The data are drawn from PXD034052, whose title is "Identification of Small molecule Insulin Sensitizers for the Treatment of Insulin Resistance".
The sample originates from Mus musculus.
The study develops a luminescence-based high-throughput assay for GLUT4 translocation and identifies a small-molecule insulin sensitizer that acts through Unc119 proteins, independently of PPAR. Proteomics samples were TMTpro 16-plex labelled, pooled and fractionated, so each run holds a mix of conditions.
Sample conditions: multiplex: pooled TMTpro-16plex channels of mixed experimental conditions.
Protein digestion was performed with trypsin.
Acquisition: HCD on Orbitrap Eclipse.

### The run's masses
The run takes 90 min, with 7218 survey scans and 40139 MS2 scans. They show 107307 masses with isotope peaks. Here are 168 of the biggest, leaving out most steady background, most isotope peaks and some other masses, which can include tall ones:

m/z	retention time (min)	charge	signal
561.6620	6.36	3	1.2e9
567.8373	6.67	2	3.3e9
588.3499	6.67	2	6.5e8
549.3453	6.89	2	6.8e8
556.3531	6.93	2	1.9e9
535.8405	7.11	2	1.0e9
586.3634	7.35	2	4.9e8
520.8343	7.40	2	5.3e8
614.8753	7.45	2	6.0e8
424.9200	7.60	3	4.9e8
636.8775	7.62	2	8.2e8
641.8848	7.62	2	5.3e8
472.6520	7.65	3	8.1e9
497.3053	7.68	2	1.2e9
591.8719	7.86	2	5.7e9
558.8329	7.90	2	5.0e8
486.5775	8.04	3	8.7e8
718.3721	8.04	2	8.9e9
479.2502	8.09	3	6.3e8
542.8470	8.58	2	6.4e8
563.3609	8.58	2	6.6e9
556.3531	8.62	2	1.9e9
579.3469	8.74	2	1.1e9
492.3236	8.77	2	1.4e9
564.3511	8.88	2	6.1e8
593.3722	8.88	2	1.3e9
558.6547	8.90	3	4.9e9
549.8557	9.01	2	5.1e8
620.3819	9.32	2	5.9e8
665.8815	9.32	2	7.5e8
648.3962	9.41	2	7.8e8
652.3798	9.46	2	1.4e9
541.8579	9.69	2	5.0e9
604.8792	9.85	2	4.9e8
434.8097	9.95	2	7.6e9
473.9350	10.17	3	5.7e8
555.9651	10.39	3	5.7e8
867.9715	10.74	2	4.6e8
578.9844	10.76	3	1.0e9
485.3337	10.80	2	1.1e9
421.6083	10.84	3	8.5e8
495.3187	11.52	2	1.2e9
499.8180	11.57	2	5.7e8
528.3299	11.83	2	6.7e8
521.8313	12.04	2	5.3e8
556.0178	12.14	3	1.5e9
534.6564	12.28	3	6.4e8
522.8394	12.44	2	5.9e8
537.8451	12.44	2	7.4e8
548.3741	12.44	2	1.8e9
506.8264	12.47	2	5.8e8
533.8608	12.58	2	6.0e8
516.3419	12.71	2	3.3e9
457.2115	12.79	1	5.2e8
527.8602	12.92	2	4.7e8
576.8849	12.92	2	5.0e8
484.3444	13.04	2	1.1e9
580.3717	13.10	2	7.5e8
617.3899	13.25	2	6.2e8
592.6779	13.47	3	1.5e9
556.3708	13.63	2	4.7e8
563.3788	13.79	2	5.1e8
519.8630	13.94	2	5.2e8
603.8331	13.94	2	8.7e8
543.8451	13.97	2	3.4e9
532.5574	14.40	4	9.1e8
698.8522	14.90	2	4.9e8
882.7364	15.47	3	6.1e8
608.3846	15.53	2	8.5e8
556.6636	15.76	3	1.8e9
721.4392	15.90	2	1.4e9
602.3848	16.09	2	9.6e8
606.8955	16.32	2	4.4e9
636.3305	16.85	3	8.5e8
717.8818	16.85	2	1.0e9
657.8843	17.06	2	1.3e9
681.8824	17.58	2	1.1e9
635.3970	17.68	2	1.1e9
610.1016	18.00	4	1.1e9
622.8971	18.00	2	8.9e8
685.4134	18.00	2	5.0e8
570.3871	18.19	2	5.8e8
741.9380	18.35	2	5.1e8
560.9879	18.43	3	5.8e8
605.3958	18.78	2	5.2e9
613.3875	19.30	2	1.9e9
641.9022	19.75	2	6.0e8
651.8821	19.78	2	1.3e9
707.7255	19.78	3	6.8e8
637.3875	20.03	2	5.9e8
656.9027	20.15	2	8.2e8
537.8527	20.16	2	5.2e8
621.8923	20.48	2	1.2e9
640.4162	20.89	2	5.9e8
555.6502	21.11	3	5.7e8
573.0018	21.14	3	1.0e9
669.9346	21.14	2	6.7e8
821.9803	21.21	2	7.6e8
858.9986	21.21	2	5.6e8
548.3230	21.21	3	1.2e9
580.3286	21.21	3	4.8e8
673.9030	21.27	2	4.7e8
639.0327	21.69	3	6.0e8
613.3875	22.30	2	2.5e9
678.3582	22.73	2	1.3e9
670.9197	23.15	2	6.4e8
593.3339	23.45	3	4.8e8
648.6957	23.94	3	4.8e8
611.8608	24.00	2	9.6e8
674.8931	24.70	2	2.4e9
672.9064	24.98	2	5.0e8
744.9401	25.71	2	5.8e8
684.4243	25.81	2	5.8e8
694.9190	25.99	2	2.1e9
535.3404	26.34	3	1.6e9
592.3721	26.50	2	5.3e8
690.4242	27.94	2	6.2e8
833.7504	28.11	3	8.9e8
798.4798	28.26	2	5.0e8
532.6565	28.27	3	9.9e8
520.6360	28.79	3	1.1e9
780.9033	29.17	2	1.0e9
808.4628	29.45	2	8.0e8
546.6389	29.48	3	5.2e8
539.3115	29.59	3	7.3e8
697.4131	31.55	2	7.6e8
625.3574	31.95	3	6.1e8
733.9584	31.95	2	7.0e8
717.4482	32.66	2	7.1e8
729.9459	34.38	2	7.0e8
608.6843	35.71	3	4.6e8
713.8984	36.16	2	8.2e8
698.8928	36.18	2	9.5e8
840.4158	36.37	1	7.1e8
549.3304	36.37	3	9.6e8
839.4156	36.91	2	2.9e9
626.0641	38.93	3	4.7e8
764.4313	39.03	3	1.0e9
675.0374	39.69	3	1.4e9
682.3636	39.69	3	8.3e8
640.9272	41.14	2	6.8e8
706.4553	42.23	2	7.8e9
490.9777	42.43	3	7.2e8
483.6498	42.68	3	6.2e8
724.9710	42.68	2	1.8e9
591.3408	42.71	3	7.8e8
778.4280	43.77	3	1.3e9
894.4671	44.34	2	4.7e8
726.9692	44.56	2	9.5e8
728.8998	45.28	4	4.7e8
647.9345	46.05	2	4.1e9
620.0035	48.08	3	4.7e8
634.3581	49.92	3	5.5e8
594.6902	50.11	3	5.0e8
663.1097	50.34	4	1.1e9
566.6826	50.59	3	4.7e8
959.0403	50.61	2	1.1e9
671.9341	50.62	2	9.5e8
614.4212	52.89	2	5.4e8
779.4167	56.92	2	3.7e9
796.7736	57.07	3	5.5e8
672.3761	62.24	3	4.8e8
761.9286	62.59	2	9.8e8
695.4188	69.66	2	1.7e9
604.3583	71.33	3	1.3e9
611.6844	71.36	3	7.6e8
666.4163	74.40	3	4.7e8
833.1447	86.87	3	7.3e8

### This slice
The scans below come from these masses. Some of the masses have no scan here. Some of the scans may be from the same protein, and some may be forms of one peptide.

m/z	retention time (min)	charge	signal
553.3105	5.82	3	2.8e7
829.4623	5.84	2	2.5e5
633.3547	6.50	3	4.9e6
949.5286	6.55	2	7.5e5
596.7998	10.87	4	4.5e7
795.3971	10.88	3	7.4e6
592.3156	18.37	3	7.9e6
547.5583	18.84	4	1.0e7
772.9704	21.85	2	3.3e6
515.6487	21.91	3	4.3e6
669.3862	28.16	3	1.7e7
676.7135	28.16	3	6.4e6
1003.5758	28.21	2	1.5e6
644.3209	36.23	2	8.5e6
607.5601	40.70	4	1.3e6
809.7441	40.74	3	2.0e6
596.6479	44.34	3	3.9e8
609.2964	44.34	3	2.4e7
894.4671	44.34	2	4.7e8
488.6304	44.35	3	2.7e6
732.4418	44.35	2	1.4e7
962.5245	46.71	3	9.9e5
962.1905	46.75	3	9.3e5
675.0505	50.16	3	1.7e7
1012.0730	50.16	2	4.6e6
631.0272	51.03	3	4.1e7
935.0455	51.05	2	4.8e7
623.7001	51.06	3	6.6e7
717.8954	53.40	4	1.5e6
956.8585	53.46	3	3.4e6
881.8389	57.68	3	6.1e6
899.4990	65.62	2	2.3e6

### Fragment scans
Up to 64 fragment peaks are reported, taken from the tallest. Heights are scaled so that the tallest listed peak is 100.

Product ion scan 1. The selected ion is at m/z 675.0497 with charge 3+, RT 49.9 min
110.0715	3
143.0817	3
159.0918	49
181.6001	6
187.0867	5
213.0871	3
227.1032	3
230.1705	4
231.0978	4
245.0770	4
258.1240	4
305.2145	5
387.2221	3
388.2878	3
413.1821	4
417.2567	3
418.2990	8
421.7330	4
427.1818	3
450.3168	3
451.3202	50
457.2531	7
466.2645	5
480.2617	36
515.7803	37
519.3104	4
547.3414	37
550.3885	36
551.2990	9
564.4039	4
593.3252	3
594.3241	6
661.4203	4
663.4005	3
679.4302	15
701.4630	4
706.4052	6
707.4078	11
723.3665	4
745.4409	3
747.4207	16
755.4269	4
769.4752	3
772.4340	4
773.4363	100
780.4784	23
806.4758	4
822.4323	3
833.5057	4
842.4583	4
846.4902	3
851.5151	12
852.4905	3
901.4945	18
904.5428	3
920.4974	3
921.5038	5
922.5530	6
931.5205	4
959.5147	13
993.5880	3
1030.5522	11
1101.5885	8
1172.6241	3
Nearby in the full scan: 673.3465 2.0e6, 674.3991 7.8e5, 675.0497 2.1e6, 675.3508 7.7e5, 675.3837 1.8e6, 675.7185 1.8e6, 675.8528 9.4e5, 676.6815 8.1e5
Assignment: [+304.2071]-LEPEWAAAATEVK[+304.2071], probability 0.99
From: Protein disulfide-isomerase A6 (Pdia6, Q922R8)
Identified fragments: y1 451.3202 | y2 550.3885 | y3 679.4302 | y4 780.4784 | y5 851.5151 | y6 922.5530 | y7 993.5880 | b1 418.2990 | b2 547.3414 | b4 773.4363 | b5 959.5147 | b6 1030.5522 | b7 1101.5885 | b8 1172.6241 | y3-H2O 661.4203 | y5-H2O 833.5057 | y5-H2O++ 417.2567 | y6-H2O 904.5428 | b4-H2O 755.4269 | a4 745.4409 | a5 931.5205 | int. AA 143.0817 | int. TE-H2O 213.0871 | int. EP 227.1032 | int. TE 231.0978 | int. WA 258.1240 | int. PEW 413.1821 | imm. W 159.0918 | whole tag 305.2145

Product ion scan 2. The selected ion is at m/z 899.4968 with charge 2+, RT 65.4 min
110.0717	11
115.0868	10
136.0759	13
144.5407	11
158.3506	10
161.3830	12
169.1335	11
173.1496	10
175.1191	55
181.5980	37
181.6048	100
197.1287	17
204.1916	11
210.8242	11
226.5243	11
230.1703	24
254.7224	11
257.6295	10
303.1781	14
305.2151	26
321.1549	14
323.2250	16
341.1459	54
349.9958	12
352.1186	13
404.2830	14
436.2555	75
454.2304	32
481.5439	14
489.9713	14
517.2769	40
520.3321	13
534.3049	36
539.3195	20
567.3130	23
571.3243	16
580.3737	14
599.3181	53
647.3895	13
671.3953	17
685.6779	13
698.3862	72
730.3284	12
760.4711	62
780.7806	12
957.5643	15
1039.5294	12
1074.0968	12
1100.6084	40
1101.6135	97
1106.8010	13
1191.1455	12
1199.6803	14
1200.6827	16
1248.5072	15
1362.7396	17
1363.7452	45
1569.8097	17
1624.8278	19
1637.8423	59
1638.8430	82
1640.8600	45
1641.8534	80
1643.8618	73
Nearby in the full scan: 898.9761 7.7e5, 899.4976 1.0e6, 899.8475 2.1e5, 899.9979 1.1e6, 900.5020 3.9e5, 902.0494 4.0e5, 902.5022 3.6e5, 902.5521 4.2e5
Assignment: [+304.2071]-MYVPQDLLPVYR, probability 0.99
From: Pyridoxal kinase (Pdxk, Q8K183)
Identified fragments: y1 175.1191 | y4 534.3049 | y5 647.3895 | y6 760.4711 | y9 1100.6084 | y10 1199.6803 | y11 1362.7396 | b1 436.2555 | b2 599.3181 | b3 698.3862 | y2-NH3 321.1549 | y4-NH3 517.2769 | a2 571.3243 | int. PQD 341.1459 | int. PQDL 454.2304 | int. PQDLL 567.3130 | imm. Y 136.0759 | whole tag 305.2151 | y10 13C 1200.6827

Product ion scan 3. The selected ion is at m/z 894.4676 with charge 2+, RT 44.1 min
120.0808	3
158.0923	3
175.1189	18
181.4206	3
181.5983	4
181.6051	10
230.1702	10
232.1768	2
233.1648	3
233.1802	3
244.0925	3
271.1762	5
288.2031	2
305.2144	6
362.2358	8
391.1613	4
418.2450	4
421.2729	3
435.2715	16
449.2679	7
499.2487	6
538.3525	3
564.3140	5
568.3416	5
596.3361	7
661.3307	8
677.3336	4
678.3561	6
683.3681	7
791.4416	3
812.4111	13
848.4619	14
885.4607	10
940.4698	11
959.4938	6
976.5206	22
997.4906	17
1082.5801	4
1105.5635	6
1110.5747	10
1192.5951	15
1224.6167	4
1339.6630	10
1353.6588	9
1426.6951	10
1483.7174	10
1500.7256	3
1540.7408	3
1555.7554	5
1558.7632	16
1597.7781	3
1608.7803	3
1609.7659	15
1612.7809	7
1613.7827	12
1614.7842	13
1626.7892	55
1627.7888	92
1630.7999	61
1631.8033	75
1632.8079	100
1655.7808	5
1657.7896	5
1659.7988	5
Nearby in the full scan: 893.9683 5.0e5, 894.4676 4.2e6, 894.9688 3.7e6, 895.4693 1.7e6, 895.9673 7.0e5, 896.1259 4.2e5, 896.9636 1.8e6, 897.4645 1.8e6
Assignment: [+304.2071]-GSFSEQGINEFLR, probability 0.99
From: Protein disulfide-isomerase A6 (Pdia6, Q922R8)
Identified fragments: y1 175.1189 | y2 288.2031 | y3 435.2715 | y4 564.3140 | y5 678.3561 | y6 791.4416 | y7 848.4619 | y8 976.5206 | y9 1105.5635 | y10 1192.5951 | y11 1339.6630 | y12 1426.6951 | b1 362.2358 | b2 449.2679 | b3 596.3361 | b4 683.3681 | b5 812.4111 | b6 940.4698 | b7 997.4906 | b8 1110.5747 | b9 1224.6167 | b10 1353.6588 | b11 1500.7256 | y1-NH3 158.0923 | y2-NH3 271.1762 | y3-NH3 418.2450 | y5-NH3 661.3307 | y8-NH3 959.4938 | a2 421.2729 | a3 568.3416 | a8 1082.5801 | parent-H2O++ 885.4607 | int. NEF 391.1613 | imm. F 120.0808 | whole tag 305.2144

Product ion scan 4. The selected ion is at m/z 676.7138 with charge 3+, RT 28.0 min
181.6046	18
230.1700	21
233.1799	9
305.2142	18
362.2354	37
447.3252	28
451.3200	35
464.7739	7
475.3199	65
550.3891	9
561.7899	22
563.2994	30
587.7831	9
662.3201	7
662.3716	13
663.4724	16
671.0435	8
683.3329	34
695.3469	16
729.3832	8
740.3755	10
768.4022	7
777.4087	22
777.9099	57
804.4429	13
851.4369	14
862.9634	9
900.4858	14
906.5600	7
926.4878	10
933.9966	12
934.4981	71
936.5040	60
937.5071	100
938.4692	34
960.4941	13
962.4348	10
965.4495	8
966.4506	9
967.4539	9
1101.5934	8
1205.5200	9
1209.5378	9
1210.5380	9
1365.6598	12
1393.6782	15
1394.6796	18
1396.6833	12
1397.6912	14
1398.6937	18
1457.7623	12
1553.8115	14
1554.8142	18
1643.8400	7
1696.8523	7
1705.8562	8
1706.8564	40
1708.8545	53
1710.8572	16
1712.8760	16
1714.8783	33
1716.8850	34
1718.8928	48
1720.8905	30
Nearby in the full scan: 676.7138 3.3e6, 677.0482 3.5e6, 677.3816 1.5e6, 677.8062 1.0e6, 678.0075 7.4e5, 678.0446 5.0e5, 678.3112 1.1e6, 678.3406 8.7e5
Assignment: [+304.2071]-GLPPNTTDQDLVK[+304.2071] with a sodium ion in place of a proton (+21.982 Da); the site is not settled, probability 0.90
From: RNA-binding motif, single-stranded-interacting protein 1 (Rbms1, Q91W59)
Identified fragments: y1 451.3200 | y2 550.3891 | y3 663.4724 | y5 906.5600 | y11 1553.8115 | y11++ 777.4087 | b1 362.2354 | b2 475.3199 | b10 1365.6598 | y11-H2O++ 768.4022 | a2 447.3252 | parent-NH3+++ 671.0435 | whole tag 305.2142 | y11 13C 1554.8142

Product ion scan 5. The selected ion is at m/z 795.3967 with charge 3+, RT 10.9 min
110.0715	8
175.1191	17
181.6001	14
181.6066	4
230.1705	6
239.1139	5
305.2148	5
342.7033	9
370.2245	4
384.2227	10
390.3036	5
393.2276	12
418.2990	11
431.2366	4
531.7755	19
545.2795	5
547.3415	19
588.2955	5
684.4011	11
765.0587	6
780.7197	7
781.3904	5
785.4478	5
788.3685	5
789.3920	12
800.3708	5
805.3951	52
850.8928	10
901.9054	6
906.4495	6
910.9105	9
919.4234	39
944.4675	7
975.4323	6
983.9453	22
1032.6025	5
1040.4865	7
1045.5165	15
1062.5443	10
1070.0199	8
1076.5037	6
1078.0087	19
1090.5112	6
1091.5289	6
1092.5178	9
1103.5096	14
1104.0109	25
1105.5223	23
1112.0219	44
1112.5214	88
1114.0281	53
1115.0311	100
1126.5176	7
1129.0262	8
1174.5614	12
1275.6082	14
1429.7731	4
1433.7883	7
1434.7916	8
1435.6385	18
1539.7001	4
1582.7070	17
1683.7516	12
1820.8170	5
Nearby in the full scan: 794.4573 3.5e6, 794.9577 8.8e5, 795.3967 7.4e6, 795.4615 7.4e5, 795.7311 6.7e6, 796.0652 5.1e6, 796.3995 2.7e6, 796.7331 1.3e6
Assignment: [+304.2071]-LEHTFC[+57.0215]TETRPYNQGAR, probability 0.99
From: Methylthioribose-1-phosphate isomerase (Mri1, Q9CQT1)
Identified fragments: y1 175.1191 | y4 431.2366 | y5 545.2795 | y7 805.3951 | y9 1062.5443 | y9++ 531.7755 | y13++ 800.3708 | y14++ 850.8928 | y15++ 919.4234 | y16++ 983.9453 | b1 418.2990 | b2 547.3415 | b3 684.4011 | b3++ 342.7033 | b4 785.4478 | b4++ 393.2276 | b15++ 1070.0199 | y7-NH3 788.3685 | y8-NH3 944.4675 | y9-NH3 1045.5165 | y10-NH3 1174.5614 | y11-NH3 1275.6082 | y12-NH3 1435.6385 | y13-NH3 1582.7070 | y14-NH3 1683.7516 | y15-NH3 1820.8170 | y15-NH3++ 910.9105 | y16-NH3++ 975.4323 | b4-H2O++ 384.2227 | b7-H2O++ 588.2955 | b10-H2O++ 781.3904 | a1 390.3036 | parent-H2O+++ 789.3920 | int. HT 239.1139 | imm. H 110.0715 | whole tag 305.2148

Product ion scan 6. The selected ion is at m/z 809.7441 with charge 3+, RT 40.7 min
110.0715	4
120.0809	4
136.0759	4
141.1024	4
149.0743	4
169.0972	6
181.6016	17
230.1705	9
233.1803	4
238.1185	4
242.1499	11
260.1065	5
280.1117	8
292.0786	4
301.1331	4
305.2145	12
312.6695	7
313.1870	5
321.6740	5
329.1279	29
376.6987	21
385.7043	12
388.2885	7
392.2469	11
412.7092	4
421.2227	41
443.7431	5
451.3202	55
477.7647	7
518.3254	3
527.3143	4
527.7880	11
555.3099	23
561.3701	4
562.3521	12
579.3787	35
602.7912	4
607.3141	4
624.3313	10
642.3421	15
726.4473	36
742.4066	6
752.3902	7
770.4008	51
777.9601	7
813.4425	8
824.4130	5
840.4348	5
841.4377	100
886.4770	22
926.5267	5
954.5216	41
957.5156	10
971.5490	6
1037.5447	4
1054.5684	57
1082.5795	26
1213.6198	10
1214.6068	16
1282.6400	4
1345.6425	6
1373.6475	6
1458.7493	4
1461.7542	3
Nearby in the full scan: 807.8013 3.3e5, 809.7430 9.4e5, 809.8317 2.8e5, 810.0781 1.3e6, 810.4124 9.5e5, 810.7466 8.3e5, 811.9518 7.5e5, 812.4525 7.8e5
Assignment: [+304.2071]-SYSQALQMC[+57.0215]PAC[+57.0215]FQK[+304.2071], probability 0.99
From: Tetratricopeptide repeat protein 1 (Ttc1, Q91Z38)
Identified fragments: y1 451.3202 | y2 579.3787 | y3 726.4473 | y4 886.4770 | y4++ 443.7431 | y5 957.5156 | y6 1054.5684 | y6++ 527.7880 | y7 1214.6068 | y8 1345.6425 | b1 392.2469 | b2 555.3099 | b3 642.3421 | b4 770.4008 | b5 841.4377 | b6 954.5216 | b7 1082.5795 | b8 1213.6198 | b9 1373.6475 | y2-H2O 561.3701 | y2-NH3 562.3521 | y6-NH3 1037.5447 | b3-H2O 624.3313 | b4-H2O 752.3902 | b5-NH3 824.4130 | a2 527.3143 | a4 742.4066 | a5 813.4425 | a6 926.5267 | int. PA-CO 141.1024 | int. PA 169.0972 | int. LQ 242.1499 | int. QM 260.1065 | int. MC[+57.0215] 292.0786 | int. QAL 313.1870 | int. C[+57.0215]PA 329.1279 | imm. F 120.0809 | imm. Y 136.0759 | whole tag 305.2145

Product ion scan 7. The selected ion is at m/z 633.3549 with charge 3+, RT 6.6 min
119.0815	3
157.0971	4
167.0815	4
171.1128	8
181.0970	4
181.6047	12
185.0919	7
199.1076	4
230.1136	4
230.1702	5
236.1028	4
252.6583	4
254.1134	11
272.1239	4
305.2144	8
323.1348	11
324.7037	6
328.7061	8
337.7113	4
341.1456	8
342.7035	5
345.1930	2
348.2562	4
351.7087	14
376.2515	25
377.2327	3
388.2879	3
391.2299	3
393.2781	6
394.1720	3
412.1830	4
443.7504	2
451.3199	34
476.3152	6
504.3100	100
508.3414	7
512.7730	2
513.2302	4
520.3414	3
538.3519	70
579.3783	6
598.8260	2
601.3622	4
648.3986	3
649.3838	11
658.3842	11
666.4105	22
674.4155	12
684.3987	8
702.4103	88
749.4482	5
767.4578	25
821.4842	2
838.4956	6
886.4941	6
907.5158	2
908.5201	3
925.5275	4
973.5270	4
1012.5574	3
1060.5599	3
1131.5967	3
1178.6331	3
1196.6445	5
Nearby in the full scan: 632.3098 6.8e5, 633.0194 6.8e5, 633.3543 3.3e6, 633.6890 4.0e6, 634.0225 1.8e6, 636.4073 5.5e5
Assignment: [+304.2071]-AQPTPSSSATQSK[+304.2071], probability 0.99
From: WD repeat-containing protein 5 (Wdr5, P61965)
Identified fragments: y1 451.3199 | y2 538.3519 | y3 666.4105 | y4 767.4578 | y5 838.4956 | y6 925.5275 | y7 1012.5574 | y9 1196.6445 | y9++ 598.8260 | b1 376.2515 | b2 504.3100 | b3 601.3622 | b4 702.4103 | b6 886.4941 | b7 973.5270 | b8 1060.5599 | b9 1131.5967 | y2-H2O 520.3414 | y3-H2O 648.3986 | y3-NH3 649.3838 | y3-H2O++ 324.7037 | y4-H2O 749.4482 | y6-H2O 907.5158 | y9-H2O 1178.6331 | b4-H2O 684.3987 | a1 348.2562 | a2 476.3152 | a4 674.4155 | int. PS-CO 157.0971 | int. PS-H2O 167.0815 | int. PT-CO 171.1128 | int. PT-H2O 181.0970 | int. PS 185.0919 | int. PT 199.1076 | int. TQ 230.1136 | int. PSS-H2O 254.1134 | int. PSS 272.1239 | whole tag 305.2144

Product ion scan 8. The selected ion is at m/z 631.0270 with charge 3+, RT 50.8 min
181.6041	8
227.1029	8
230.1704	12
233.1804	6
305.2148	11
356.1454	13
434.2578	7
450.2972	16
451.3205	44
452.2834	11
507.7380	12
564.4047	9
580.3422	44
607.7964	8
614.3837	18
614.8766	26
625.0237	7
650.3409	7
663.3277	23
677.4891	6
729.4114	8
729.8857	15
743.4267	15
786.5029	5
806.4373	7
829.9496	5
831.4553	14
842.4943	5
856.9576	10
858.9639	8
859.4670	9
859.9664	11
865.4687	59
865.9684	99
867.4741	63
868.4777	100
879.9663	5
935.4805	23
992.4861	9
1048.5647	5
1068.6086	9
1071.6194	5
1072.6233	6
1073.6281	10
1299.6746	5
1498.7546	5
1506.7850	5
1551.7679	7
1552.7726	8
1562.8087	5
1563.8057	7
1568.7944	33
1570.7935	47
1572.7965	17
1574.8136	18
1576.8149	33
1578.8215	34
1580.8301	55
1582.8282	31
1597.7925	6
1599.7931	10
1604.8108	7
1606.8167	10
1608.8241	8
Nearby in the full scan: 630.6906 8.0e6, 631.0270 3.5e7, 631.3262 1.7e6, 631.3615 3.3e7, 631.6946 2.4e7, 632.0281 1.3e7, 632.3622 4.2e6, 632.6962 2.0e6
Assignment: no confident match

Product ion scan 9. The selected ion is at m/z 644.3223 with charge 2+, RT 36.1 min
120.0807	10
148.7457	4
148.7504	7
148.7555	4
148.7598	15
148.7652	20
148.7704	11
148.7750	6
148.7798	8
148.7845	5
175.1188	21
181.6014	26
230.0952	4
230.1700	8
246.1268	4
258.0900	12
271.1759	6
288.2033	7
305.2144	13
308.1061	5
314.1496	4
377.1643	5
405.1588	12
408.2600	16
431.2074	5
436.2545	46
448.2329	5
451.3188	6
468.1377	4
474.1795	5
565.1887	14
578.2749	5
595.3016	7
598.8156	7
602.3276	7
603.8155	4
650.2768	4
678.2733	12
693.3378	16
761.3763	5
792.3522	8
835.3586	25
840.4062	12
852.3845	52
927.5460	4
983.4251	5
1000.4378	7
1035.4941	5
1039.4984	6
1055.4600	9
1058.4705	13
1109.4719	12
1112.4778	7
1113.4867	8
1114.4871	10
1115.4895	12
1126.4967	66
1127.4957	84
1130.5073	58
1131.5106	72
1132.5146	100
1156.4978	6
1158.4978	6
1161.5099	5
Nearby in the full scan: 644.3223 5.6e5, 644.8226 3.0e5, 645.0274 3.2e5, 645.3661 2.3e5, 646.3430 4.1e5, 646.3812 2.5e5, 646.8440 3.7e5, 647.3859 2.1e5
Assignment: [+304.2071]-MPC[+57.0215]FC[+57.0215]LR, probability 0.99
From: NudC domain-containing protein 1 (Nudcd1, Q6PIP5)
Identified fragments: y1 175.1188 | y2 288.2033 | y3 448.2329 | y4 595.3016 | y6 852.3845 | b1 436.2545 | b3 693.3378 | b4 840.4062 | b5 1000.4378 | y2-NH3 271.1759 | y3-NH3 431.2074 | y4-NH3 578.2749 | y6-NH3 835.3586 | a1 408.2600 | int. PC[+57.0215]F 405.1588 | int. C[+57.0215]FC[+57.0215] 468.1377 | int. PC[+57.0215]FC[+57.0215] 565.1887 | int. PC[+57.0215]FC[+57.0215]L 678.2733 | imm. F 120.0807 | whole tag 305.2144

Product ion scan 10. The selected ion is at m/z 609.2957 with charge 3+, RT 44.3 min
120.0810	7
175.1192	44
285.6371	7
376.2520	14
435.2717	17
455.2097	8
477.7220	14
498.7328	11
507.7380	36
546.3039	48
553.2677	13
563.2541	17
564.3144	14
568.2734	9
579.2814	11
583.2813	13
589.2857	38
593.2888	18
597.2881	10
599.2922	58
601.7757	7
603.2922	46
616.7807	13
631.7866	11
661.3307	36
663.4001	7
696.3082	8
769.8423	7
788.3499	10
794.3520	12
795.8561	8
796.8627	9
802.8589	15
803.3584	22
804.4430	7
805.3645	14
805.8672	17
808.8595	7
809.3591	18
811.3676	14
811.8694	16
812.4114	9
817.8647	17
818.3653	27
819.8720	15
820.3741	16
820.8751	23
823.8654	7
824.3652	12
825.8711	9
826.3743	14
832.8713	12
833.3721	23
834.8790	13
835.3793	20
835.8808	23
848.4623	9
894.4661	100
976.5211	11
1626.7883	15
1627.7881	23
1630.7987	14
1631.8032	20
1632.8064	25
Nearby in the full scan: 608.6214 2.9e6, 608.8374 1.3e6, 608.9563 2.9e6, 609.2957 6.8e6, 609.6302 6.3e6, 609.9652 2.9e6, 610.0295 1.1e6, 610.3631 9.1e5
Assignment: not identified

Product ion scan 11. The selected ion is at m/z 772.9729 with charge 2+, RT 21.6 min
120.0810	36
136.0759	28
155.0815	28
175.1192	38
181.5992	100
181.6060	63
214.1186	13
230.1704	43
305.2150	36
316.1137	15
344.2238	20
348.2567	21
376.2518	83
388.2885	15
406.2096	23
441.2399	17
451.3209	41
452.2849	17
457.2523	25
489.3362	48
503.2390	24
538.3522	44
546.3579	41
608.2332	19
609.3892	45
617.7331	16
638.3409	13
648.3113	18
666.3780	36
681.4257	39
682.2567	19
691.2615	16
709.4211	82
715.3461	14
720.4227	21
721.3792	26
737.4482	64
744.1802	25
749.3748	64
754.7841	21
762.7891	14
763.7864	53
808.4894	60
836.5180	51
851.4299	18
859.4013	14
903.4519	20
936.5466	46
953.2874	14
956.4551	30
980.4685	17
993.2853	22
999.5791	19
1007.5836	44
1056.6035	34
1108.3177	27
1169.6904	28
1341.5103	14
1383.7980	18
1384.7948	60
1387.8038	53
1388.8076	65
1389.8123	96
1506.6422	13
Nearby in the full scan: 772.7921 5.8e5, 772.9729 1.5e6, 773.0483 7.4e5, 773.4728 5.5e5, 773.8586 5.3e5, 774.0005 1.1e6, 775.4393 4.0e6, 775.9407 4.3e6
Assignment: [+304.2071]-ALGYVQASK[+304.2071], probability 0.99
From: NudC domain-containing protein 1 (Nudcd1, Q6PIP5)
Identified fragments: y1 451.3209 | y2 538.3522 | y3 609.3892 | y4 737.4482 | y5 836.5180 | y6 999.5791 | y7 1056.6035 | y8 1169.6904 | b1 376.2518 | b2 489.3362 | b3 546.3579 | b4 709.4211 | b5 808.4894 | b6 936.5466 | b7 1007.5836 | y4-NH3 720.4227 | a1 348.2567 | a4 681.4257 | imm. Y 136.0759 | whole tag 305.2150

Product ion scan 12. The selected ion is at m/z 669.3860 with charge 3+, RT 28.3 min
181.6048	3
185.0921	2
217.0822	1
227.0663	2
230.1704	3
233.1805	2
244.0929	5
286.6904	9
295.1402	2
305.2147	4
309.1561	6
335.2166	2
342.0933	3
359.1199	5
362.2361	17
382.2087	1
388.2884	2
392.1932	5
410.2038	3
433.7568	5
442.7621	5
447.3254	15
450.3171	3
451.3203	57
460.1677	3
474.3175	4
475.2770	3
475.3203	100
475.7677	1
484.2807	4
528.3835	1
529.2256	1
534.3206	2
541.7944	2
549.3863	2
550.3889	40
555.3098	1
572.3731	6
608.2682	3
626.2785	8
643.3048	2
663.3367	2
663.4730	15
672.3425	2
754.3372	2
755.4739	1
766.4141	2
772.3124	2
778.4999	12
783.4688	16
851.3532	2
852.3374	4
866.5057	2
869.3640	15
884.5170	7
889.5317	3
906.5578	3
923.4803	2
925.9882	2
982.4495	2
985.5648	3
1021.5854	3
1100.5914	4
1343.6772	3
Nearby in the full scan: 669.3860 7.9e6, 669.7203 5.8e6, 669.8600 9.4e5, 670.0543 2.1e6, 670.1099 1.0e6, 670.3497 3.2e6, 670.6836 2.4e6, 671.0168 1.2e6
Relative to scan 4, this peptide measures about 21.98 Da lighter. Recurring here: scan 4's b1, b2, y1, y2, y3 and y5. Shifted by that mass, divided by the ion's charge: that scan's b10 to 1343.6772, y11++ to 766.4141.
Assignment: [+304.2071]-GLPPNTTDQDLVK[+304.2071], probability 0.99
From: RNA-binding motif, single-stranded-interacting protein 1 (Rbms1, Q91W59)
Identified fragments: y1 451.3203 | y2 550.3889 | y3 663.4730 | y4 778.4999 | y5 906.5578 | y6 1021.5854 | y11++ 766.4141 | b1 362.2361 | b2 475.3203 | b3 572.3731 | b5 783.4688 | b6 884.5170 | b7 985.5648 | b8 1100.5914 | b10 1343.6772 | y5-NH3 889.5317 | b6-H2O 866.5057 | a2 447.3254 | a5 755.4739 | int. TD 217.0822 | int. DQ 244.0929 | int. PPN 309.1561 | int. DQD 359.1199 | int. PPNT 410.2038 | int. TDQD 460.1677 | int. PNTTD 529.2256 | int. PPNTTD 626.2785 | whole tag 305.2147

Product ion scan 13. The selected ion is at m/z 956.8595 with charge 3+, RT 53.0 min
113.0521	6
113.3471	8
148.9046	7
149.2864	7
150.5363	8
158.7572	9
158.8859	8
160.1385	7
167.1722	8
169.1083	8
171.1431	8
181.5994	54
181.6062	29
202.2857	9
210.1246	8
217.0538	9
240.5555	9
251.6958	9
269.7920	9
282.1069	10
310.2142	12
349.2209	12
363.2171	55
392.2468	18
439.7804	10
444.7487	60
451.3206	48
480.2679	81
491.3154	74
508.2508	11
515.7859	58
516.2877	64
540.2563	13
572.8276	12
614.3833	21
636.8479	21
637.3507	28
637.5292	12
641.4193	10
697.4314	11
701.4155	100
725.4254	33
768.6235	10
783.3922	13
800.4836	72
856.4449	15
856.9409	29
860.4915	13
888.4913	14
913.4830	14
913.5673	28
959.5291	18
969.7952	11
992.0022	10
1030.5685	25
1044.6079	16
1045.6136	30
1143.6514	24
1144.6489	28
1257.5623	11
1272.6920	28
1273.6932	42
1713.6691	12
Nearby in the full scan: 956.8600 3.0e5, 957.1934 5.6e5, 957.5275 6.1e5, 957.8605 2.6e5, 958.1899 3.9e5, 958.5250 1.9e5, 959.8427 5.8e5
Assignment: [+304.2071]-SVPHYAAIEPNGNGLMIVSYK[+304.2071], probability 0.99
From: NudC domain-containing protein 1 (Nudcd1, Q6PIP5)
Identified fragments: y1 451.3206 | y2 614.3833 | y3 701.4155 | y4 800.4836 | y5 913.5673 | y6 1044.6079 | b1 392.2468 | b2 491.3154 | b4 725.4254 | b4++ 363.2171 | b5 888.4913 | b5++ 444.7487 | b6 959.5291 | b6++ 480.2679 | b7 1030.5685 | b7++ 515.7859 | b8 1143.6514 | b9 1272.6920 | b9++ 636.8479 | b14++ 856.4449 | a4 697.4314 | a5 860.4915 | int. PHYAA 540.2563 | b7++ 13C 516.2877 | b9++ 13C 637.3507 | b14++ 13C 856.9409 | b8 13C 1144.6489 | b9 13C 1273.6932

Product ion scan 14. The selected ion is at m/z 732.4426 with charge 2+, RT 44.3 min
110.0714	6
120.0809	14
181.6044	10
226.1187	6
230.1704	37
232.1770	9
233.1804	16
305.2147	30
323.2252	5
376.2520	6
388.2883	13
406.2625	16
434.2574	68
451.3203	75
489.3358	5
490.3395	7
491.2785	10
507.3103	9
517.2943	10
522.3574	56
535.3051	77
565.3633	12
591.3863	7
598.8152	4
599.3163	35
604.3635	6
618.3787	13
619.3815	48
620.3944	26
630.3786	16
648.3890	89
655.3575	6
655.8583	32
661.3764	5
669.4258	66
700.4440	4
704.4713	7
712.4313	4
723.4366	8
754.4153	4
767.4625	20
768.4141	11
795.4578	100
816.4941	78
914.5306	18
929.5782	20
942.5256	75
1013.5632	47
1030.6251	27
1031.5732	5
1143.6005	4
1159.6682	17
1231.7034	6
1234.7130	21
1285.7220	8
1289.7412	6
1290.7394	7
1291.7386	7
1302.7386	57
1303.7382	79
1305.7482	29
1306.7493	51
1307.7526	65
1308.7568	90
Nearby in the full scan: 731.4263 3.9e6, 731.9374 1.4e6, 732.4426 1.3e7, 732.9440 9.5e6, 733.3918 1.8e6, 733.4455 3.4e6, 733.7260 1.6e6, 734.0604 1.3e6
Assignment: [+304.2071]-ETIFFAK[+304.2071], probability 0.99
From: Ubiquitin carboxyl-terminal hydrolase isozyme L5 (Uchl5, Q9WUP7)
Identified fragments: y1 451.3203 | y2 522.3574 | y3 669.4258 | y4 816.4941 | y5 929.5782 | y6 1030.6251 | b1 434.2574 | b2 535.3051 | b3 648.3890 | b4 795.4578 | b5 942.5256 | b6 1013.5632 | b2-H2O 517.2943 | b3-H2O 630.3786 | a1 406.2625 | a2 507.3103 | a3 620.3944 | a4 767.4625 | a5 914.5306 | parent-H2O++ 723.4366 | imm. F 120.0809 | whole tag 305.2147

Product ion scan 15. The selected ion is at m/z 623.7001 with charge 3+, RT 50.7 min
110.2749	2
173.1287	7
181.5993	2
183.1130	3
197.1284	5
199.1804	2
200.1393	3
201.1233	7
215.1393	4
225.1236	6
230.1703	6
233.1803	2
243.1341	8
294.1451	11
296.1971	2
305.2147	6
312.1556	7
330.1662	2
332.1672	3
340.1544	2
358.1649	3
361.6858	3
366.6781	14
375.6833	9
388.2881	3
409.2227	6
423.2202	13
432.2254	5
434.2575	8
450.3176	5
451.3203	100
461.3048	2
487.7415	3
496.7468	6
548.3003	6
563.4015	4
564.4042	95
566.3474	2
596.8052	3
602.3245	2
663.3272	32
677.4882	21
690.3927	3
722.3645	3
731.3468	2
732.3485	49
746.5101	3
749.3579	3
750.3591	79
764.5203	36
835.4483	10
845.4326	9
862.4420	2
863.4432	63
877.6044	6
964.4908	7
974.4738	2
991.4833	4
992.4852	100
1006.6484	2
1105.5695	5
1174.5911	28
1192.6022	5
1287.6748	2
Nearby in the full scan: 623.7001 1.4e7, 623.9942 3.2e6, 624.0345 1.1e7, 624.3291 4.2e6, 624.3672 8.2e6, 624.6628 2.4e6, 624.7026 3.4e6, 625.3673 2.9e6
Assignment: [+304.2071]-ENDSLEISLIK[+304.2071], probability 0.99
From: NudC domain-containing protein 1 (Nudcd1, Q6PIP5)
Identified fragments: y1 451.3203 | y2 564.4042 | y3 677.4882 | y4 764.5203 | y5 877.6044 | y6 1006.6484 | b1 434.2575 | b2 548.3003 | b3 663.3272 | b4 750.3591 | b5 863.4432 | b6 992.4852 | b7 1105.5695 | b8 1192.6022 | y4-H2O 746.5101 | b4-H2O 732.3485 | b5-H2O 845.4326 | b6-H2O 974.4738 | b8-H2O 1174.5911 | b9-H2O 1287.6748 | a4 722.3645 | a5 835.4483 | a6 964.4908 | int. SL-CO 173.1287 | int. SL-H2O 183.1130 | int. SL 201.1233 | int. LE-CO 215.1393 | int. LE-H2O 225.1236 | int. LE 243.1341 | int. SLE-H2O 312.1556 | int. SLE 330.1662 | whole tag 305.2147

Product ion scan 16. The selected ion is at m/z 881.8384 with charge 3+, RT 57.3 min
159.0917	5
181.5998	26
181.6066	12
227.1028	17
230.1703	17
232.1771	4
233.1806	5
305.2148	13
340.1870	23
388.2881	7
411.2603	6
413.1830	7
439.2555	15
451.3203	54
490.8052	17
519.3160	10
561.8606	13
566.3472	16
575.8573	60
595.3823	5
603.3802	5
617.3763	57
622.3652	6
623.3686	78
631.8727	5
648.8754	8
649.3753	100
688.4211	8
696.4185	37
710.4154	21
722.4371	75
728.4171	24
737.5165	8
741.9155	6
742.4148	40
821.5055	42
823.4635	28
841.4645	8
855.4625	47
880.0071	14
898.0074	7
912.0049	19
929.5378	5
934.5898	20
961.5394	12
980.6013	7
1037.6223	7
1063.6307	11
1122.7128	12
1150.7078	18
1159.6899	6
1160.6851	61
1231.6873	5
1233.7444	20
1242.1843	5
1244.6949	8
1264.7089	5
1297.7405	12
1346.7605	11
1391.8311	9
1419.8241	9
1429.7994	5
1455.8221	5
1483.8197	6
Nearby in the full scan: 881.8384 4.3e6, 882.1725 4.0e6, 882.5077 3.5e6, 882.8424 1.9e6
Assignment: [+304.2071]-K[+304.2071]NEGLM[+15.9949]WPELVVGDK[+304.2071], probability 0.99
From: NudC domain-containing protein 1 (Nudcd1, Q6PIP5)
Identified fragments: y1 451.3203 | y2 566.3472 | y3 623.3686 | y4 722.4371 | y5 821.5055 | y5++ 411.2603 | y6 934.5898 | y7 1063.6307 | y8 1160.6851 | y9 1346.7605 | b1 737.5165 | b3 980.6013 | b3++ 490.8052 | b4 1037.6223 | b4++ 519.3160 | b5 1150.7078 | b5++ 575.8573 | b6 1297.7405 | b6++ 649.3753 | b7 1483.8197 | b7++ 742.4148 | b9++ 855.4625 | b10++ 912.0049 | b11++ 961.5394 | y10-CH4SO 1429.7994 | b6-CH4SO 1233.7444 | b7-CH4SO 1419.8241 | a5 1122.7128 | a7 1455.8221 | int. PE 227.1028 | int. PEL 340.1870 | int. WPE 413.1830 | int. PELV 439.2555 | imm. W 159.0917 | whole tag 305.2148

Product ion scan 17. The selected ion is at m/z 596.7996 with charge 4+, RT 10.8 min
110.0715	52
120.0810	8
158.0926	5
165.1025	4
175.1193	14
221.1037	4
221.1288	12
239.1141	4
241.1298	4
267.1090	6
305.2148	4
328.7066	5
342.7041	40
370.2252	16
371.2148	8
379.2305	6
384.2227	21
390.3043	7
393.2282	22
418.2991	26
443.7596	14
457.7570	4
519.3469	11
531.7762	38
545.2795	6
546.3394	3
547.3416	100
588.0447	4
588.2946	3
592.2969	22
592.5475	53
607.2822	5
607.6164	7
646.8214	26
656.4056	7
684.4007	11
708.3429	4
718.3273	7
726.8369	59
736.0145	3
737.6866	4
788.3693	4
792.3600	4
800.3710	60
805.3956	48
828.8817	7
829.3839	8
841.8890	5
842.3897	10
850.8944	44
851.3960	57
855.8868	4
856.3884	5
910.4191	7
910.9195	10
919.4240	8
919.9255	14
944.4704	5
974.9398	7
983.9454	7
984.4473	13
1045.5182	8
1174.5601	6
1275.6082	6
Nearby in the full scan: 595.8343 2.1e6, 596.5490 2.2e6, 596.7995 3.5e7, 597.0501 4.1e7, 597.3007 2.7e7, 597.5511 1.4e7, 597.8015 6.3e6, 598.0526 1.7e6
The same neutral mass as scan 5, in a different charge state and at about the same time. Shared peaks include that scan's y1, y5, y7, y9++, y13++, y14++, y15++ and y16++.
Assignment: [+304.2071]-LEHTFC[+57.0215]TETRPYNQGAR, probability 0.99
From: Methylthioribose-1-phosphate isomerase (Mri1, Q9CQT1)
Identified fragments: y1 175.1193 | y5 545.2795 | y6 708.3429 | y7 805.3956 | y9++ 531.7762 | y11++ 646.8214 | y12++ 726.8369 | y13++ 800.3710 | y14++ 850.8944 | y15++ 919.4240 | y16++ 983.9454 | b1 418.2991 | b2 547.3416 | b3 684.4007 | b3++ 342.7041 | b4++ 393.2282 | y1-NH3 158.0926 | y7-NH3 788.3693 | y8-NH3 944.4704 | y9-NH3 1045.5182 | y10-NH3 1174.5601 | y11-NH3 1275.6082 | y12-NH3++ 718.3273 | y14-H2O++ 841.8890 | y14-NH3++ 842.3897 | y15-H2O++ 910.4191 | y15-NH3++ 910.9195 | y16-H2O++ 974.9398 | b4-H2O++ 384.2227 | b5-H2O++ 457.7570 | b7-H2O++ 588.2946 | a1 390.3043 | a2 519.3469 | a3 656.4056 | parent-H2O++++ 592.2969 | parent-NH3++++ 592.5475 | int. HT-H2O 221.1037 | int. HT 239.1141 | int. EH 267.1090 | imm. H 110.0715 | imm. F 120.0810 | whole tag 305.2148 | y14++ 13C 851.3960 | y15++ 13C 919.9255 | y16++ 13C 984.4473

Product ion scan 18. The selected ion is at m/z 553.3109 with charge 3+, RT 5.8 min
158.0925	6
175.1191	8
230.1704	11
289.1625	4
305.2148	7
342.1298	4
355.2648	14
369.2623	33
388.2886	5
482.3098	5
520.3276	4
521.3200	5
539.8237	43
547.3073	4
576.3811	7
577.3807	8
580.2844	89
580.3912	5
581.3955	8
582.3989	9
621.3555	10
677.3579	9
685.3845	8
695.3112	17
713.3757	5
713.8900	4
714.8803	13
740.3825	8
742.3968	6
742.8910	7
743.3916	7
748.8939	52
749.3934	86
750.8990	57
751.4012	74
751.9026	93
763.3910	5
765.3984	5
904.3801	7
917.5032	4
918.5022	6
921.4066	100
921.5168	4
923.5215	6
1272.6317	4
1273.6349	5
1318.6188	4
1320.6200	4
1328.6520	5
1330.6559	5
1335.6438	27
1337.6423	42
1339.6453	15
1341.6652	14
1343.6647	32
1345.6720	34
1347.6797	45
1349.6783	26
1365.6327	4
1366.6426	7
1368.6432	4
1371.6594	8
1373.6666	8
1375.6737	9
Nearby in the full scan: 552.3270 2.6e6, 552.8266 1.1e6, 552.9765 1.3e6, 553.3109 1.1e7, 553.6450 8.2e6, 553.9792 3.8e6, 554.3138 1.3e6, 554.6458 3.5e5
Assignment: [+304.2071]-K[+304.2071]PEDYQGGR, probability 0.99
From: Protein disulfide-isomerase A6 (Pdia6, Q922R8)
Identified fragments: y1 175.1191 | y3 289.1625 | y5 580.2844 | y6 695.3112 | y8 921.4066 | b1++ 369.2623 | b3++ 482.3098 | b4++ 539.8237 | b5++ 621.3555 | b6++ 685.3845 | b7++ 713.8900 | y1-NH3 158.0925 | y8-NH3 904.3801 | parent-H2O+++ 547.3073 | int. PED 342.1298 | whole tag 305.2148

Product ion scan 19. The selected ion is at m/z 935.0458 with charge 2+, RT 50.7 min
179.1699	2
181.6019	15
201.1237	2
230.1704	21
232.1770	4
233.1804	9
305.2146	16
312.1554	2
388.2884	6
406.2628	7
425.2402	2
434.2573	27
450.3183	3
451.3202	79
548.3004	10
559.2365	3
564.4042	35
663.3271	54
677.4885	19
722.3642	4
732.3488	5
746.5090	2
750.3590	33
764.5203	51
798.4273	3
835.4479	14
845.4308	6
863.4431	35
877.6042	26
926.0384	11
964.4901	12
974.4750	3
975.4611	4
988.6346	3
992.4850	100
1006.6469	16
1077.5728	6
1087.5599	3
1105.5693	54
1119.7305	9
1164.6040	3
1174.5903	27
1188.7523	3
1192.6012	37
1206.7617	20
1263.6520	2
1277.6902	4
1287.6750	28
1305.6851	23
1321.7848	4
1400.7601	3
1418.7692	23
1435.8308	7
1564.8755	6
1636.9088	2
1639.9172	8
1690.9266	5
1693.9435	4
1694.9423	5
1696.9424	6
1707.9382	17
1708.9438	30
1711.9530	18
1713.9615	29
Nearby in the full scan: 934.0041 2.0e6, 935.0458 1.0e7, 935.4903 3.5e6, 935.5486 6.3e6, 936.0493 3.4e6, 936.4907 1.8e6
Same neutral mass as scan 15, in a different charge state and at about the same time. The peaks in common include scan 15's b7, b8, y1, y2, y3, y4, y5 and y6.
Assignment: [+304.2071]-ENDSLEISLIK[+304.2071], probability 0.99
From: NudC domain-containing protein 1 (Nudcd1, Q6PIP5)
Identified fragments: y1 451.3202 | y2 564.4042 | y3 677.4885 | y4 764.5203 | y5 877.6042 | y6 1006.6469 | y7 1119.7305 | y8 1206.7617 | y9 1321.7848 | y10 1435.8308 | b1 434.2573 | b2 548.3004 | b3 663.3271 | b4 750.3590 | b5 863.4431 | b6 992.4850 | b7 1105.5693 | b8 1192.6012 | b9 1305.6851 | b10 1418.7692 | y4-H2O 746.5090 | y6-H2O 988.6346 | y8-H2O 1188.7523 | b4-H2O 732.3488 | b5-H2O 845.4308 | b6-H2O 974.4750 | b6-NH3 975.4611 | b7-H2O 1087.5599 | b8-H2O 1174.5903 | b9-H2O 1287.6750 | b10-H2O 1400.7601 | a1 406.2628 | a4 722.3642 | a5 835.4479 | a6 964.4901 | a7 1077.5728 | a8 1164.6040 | a9 1277.6902 | parent-H2O++ 926.0384 | int. SL 201.1237 | whole tag 305.2146

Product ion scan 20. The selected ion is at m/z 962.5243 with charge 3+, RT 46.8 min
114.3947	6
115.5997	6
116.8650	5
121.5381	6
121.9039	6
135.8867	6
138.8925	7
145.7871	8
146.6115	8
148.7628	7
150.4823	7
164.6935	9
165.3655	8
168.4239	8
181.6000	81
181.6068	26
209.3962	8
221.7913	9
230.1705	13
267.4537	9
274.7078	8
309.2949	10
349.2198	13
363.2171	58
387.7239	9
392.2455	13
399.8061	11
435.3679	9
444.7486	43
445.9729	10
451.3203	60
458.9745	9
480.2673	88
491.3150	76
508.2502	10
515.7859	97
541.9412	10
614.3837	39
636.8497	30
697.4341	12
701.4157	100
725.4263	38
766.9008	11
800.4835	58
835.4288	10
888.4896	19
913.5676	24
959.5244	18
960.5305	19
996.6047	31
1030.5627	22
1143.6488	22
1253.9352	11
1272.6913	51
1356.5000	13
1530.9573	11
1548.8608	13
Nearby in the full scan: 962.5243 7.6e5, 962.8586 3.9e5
Assignment: [+304.2071]-SVPHYAAIEPNGNGLM[+15.9949]IVSYK[+304.2071] isolated at M+1, probability 0.95
From: NudC domain-containing protein 1 (Nudcd1, Q6PIP5)
Identified fragments: y1 451.3203 | y2 614.3837 | y3 701.4157 | y4 800.4835 | y5 913.5676 | b1 392.2455 | b2 491.3150 | b4 725.4263 | b4++ 363.2171 | b5 888.4896 | b5++ 444.7486 | b6 959.5244 | b6++ 480.2673 | b7 1030.5627 | b7++ 515.7859 | b8 1143.6488 | b9 1272.6913 | b9++ 636.8497 | y6-CH4SO 996.6047 | y12-CH4SO 1548.8608 | a4 697.4341 | b6 13C 960.5305

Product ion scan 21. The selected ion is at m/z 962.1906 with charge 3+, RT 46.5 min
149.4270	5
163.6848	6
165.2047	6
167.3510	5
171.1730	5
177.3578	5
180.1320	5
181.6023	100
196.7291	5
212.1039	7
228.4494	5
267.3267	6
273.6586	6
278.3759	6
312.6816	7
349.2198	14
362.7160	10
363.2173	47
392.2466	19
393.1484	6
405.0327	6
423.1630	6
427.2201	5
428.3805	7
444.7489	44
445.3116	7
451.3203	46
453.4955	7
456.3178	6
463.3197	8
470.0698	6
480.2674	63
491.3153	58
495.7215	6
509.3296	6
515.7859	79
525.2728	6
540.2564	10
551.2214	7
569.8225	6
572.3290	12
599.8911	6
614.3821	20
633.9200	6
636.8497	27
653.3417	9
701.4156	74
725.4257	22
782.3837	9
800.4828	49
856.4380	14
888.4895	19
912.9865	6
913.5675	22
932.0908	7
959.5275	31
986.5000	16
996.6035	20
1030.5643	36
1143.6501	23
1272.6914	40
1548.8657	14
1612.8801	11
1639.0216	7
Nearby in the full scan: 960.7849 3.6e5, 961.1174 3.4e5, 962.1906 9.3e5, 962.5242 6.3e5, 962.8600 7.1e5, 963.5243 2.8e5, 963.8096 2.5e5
Against scan 13, the neutral mass is about 15.99 Da heavier. Shared peaks include that scan's b9, b9++, b14++, y1, y2, y3, y4 and y5.
Assignment: [+304.2071]-SVPHYAAIEPNGNGLM[+15.9949]IVSYK[+304.2071], probability 0.99
From: NudC domain-containing protein 1 (Nudcd1, Q6PIP5)
Identified fragments: y1 451.3203 | y2 614.3821 | y3 701.4156 | y4 800.4828 | y5 913.5675 | y12 1612.8801 | b1 392.2466 | b2 491.3153 | b4 725.4257 | b4++ 363.2173 | b5 888.4895 | b5++ 444.7489 | b6 959.5275 | b6++ 480.2674 | b7 1030.5643 | b7++ 515.7859 | b8 1143.6501 | b8++ 572.3290 | b9 1272.6914 | b9++ 636.8497 | b14++ 856.4380 | b15++ 912.9865 | b16++ 986.5000 | y6-CH4SO 996.6035 | y12-CH4SO 1548.8657 | a2 463.3197 | int. PN 212.1039 | int. PHYAA 540.2564 | int. PHYAAI 653.3417

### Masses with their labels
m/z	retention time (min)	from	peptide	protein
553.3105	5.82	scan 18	[+304.2071]-K[+304.2071]PEDYQGGR	Pdia6
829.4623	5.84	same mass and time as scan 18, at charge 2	[+304.2071]-K[+304.2071]PEDYQGGR	Pdia6
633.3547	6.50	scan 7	[+304.2071]-AQPTPSSSATQSK[+304.2071]	Wdr5
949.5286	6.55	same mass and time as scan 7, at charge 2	[+304.2071]-AQPTPSSSATQSK[+304.2071]	Wdr5
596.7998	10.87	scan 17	[+304.2071]-LEHTFC[+57.0215]TETRPYNQGAR	Mri1
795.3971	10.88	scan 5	[+304.2071]-LEHTFC[+57.0215]TETRPYNQGAR	Mri1
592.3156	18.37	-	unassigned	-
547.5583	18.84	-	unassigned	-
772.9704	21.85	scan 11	[+304.2071]-ALGYVQASK[+304.2071]	Nudcd1
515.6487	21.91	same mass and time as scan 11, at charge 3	[+304.2071]-ALGYVQASK[+304.2071]	Nudcd1
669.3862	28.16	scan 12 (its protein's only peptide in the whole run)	[+304.2071]-GLPPNTTDQDLVK[+304.2071]	Rbms1 (rests on one peptide)
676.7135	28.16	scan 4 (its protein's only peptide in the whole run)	[+304.2071]-GLPPNTTDQDLVK[+304.2071] plus a sodium ion in place of a proton (+21.982 Da), site not determined	Rbms1 (rests on one peptide)
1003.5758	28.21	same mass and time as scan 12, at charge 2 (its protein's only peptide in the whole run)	[+304.2071]-GLPPNTTDQDLVK[+304.2071]	Rbms1 (rests on one peptide)
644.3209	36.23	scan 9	[+304.2071]-MPC[+57.0215]FC[+57.0215]LR	Nudcd1
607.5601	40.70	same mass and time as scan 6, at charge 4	[+304.2071]-SYSQALQMC[+57.0215]PAC[+57.0215]FQK[+304.2071]	Ttc1
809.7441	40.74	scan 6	[+304.2071]-SYSQALQMC[+57.0215]PAC[+57.0215]FQK[+304.2071]	Ttc1
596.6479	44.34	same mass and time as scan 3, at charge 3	[+304.2071]-GSFSEQGINEFLR	Pdia6
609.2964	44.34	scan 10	unassigned	-
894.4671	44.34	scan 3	[+304.2071]-GSFSEQGINEFLR	Pdia6
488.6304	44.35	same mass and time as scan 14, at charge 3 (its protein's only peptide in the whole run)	[+304.2071]-ETIFFAK[+304.2071]	Uchl5 (rests on one peptide)
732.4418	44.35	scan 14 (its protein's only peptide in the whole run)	[+304.2071]-ETIFFAK[+304.2071]	Uchl5 (rests on one peptide)
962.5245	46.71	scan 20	[+304.2071]-SVPHYAAIEPNGNGLM[+15.9949]IVSYK[+304.2071] isolated at M+1	Nudcd1
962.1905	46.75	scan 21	[+304.2071]-SVPHYAAIEPNGNGLM[+15.9949]IVSYK[+304.2071]	Nudcd1
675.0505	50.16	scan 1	[+304.2071]-LEPEWAAAATEVK[+304.2071]	Pdia6
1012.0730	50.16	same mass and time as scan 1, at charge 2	[+304.2071]-LEPEWAAAATEVK[+304.2071]	Pdia6
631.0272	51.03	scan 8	unassigned	-
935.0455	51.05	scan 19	[+304.2071]-ENDSLEISLIK[+304.2071]	Nudcd1
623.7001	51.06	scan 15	[+304.2071]-ENDSLEISLIK[+304.2071]	Nudcd1
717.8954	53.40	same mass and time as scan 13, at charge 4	[+304.2071]-SVPHYAAIEPNGNGLMIVSYK[+304.2071]	Nudcd1
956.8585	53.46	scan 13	[+304.2071]-SVPHYAAIEPNGNGLMIVSYK[+304.2071]	Nudcd1
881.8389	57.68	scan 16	[+304.2071]-K[+304.2071]NEGLM[+15.9949]WPELVVGDK[+304.2071]	Nudcd1
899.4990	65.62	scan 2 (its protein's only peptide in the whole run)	[+304.2071]-MYVPQDLLPVYR	Pdxk (rests on one peptide)

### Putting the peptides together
- Scans 1, 3 and 18: 3 peptides of Protein disulfide-isomerase A6 (Pdia6, Q922R8). These scans cover residues 110-118, 196-208 and 374-386 of its 440 residues.
- Scans 9, 11, 13, 15, 16, 19, 20 and 21: 5 peptides of NudC domain-containing protein 1 (Nudcd1, Q6PIP5). These scans cover residues 228-248, 339-364, 451-457 and 484-492 of its 582 residues.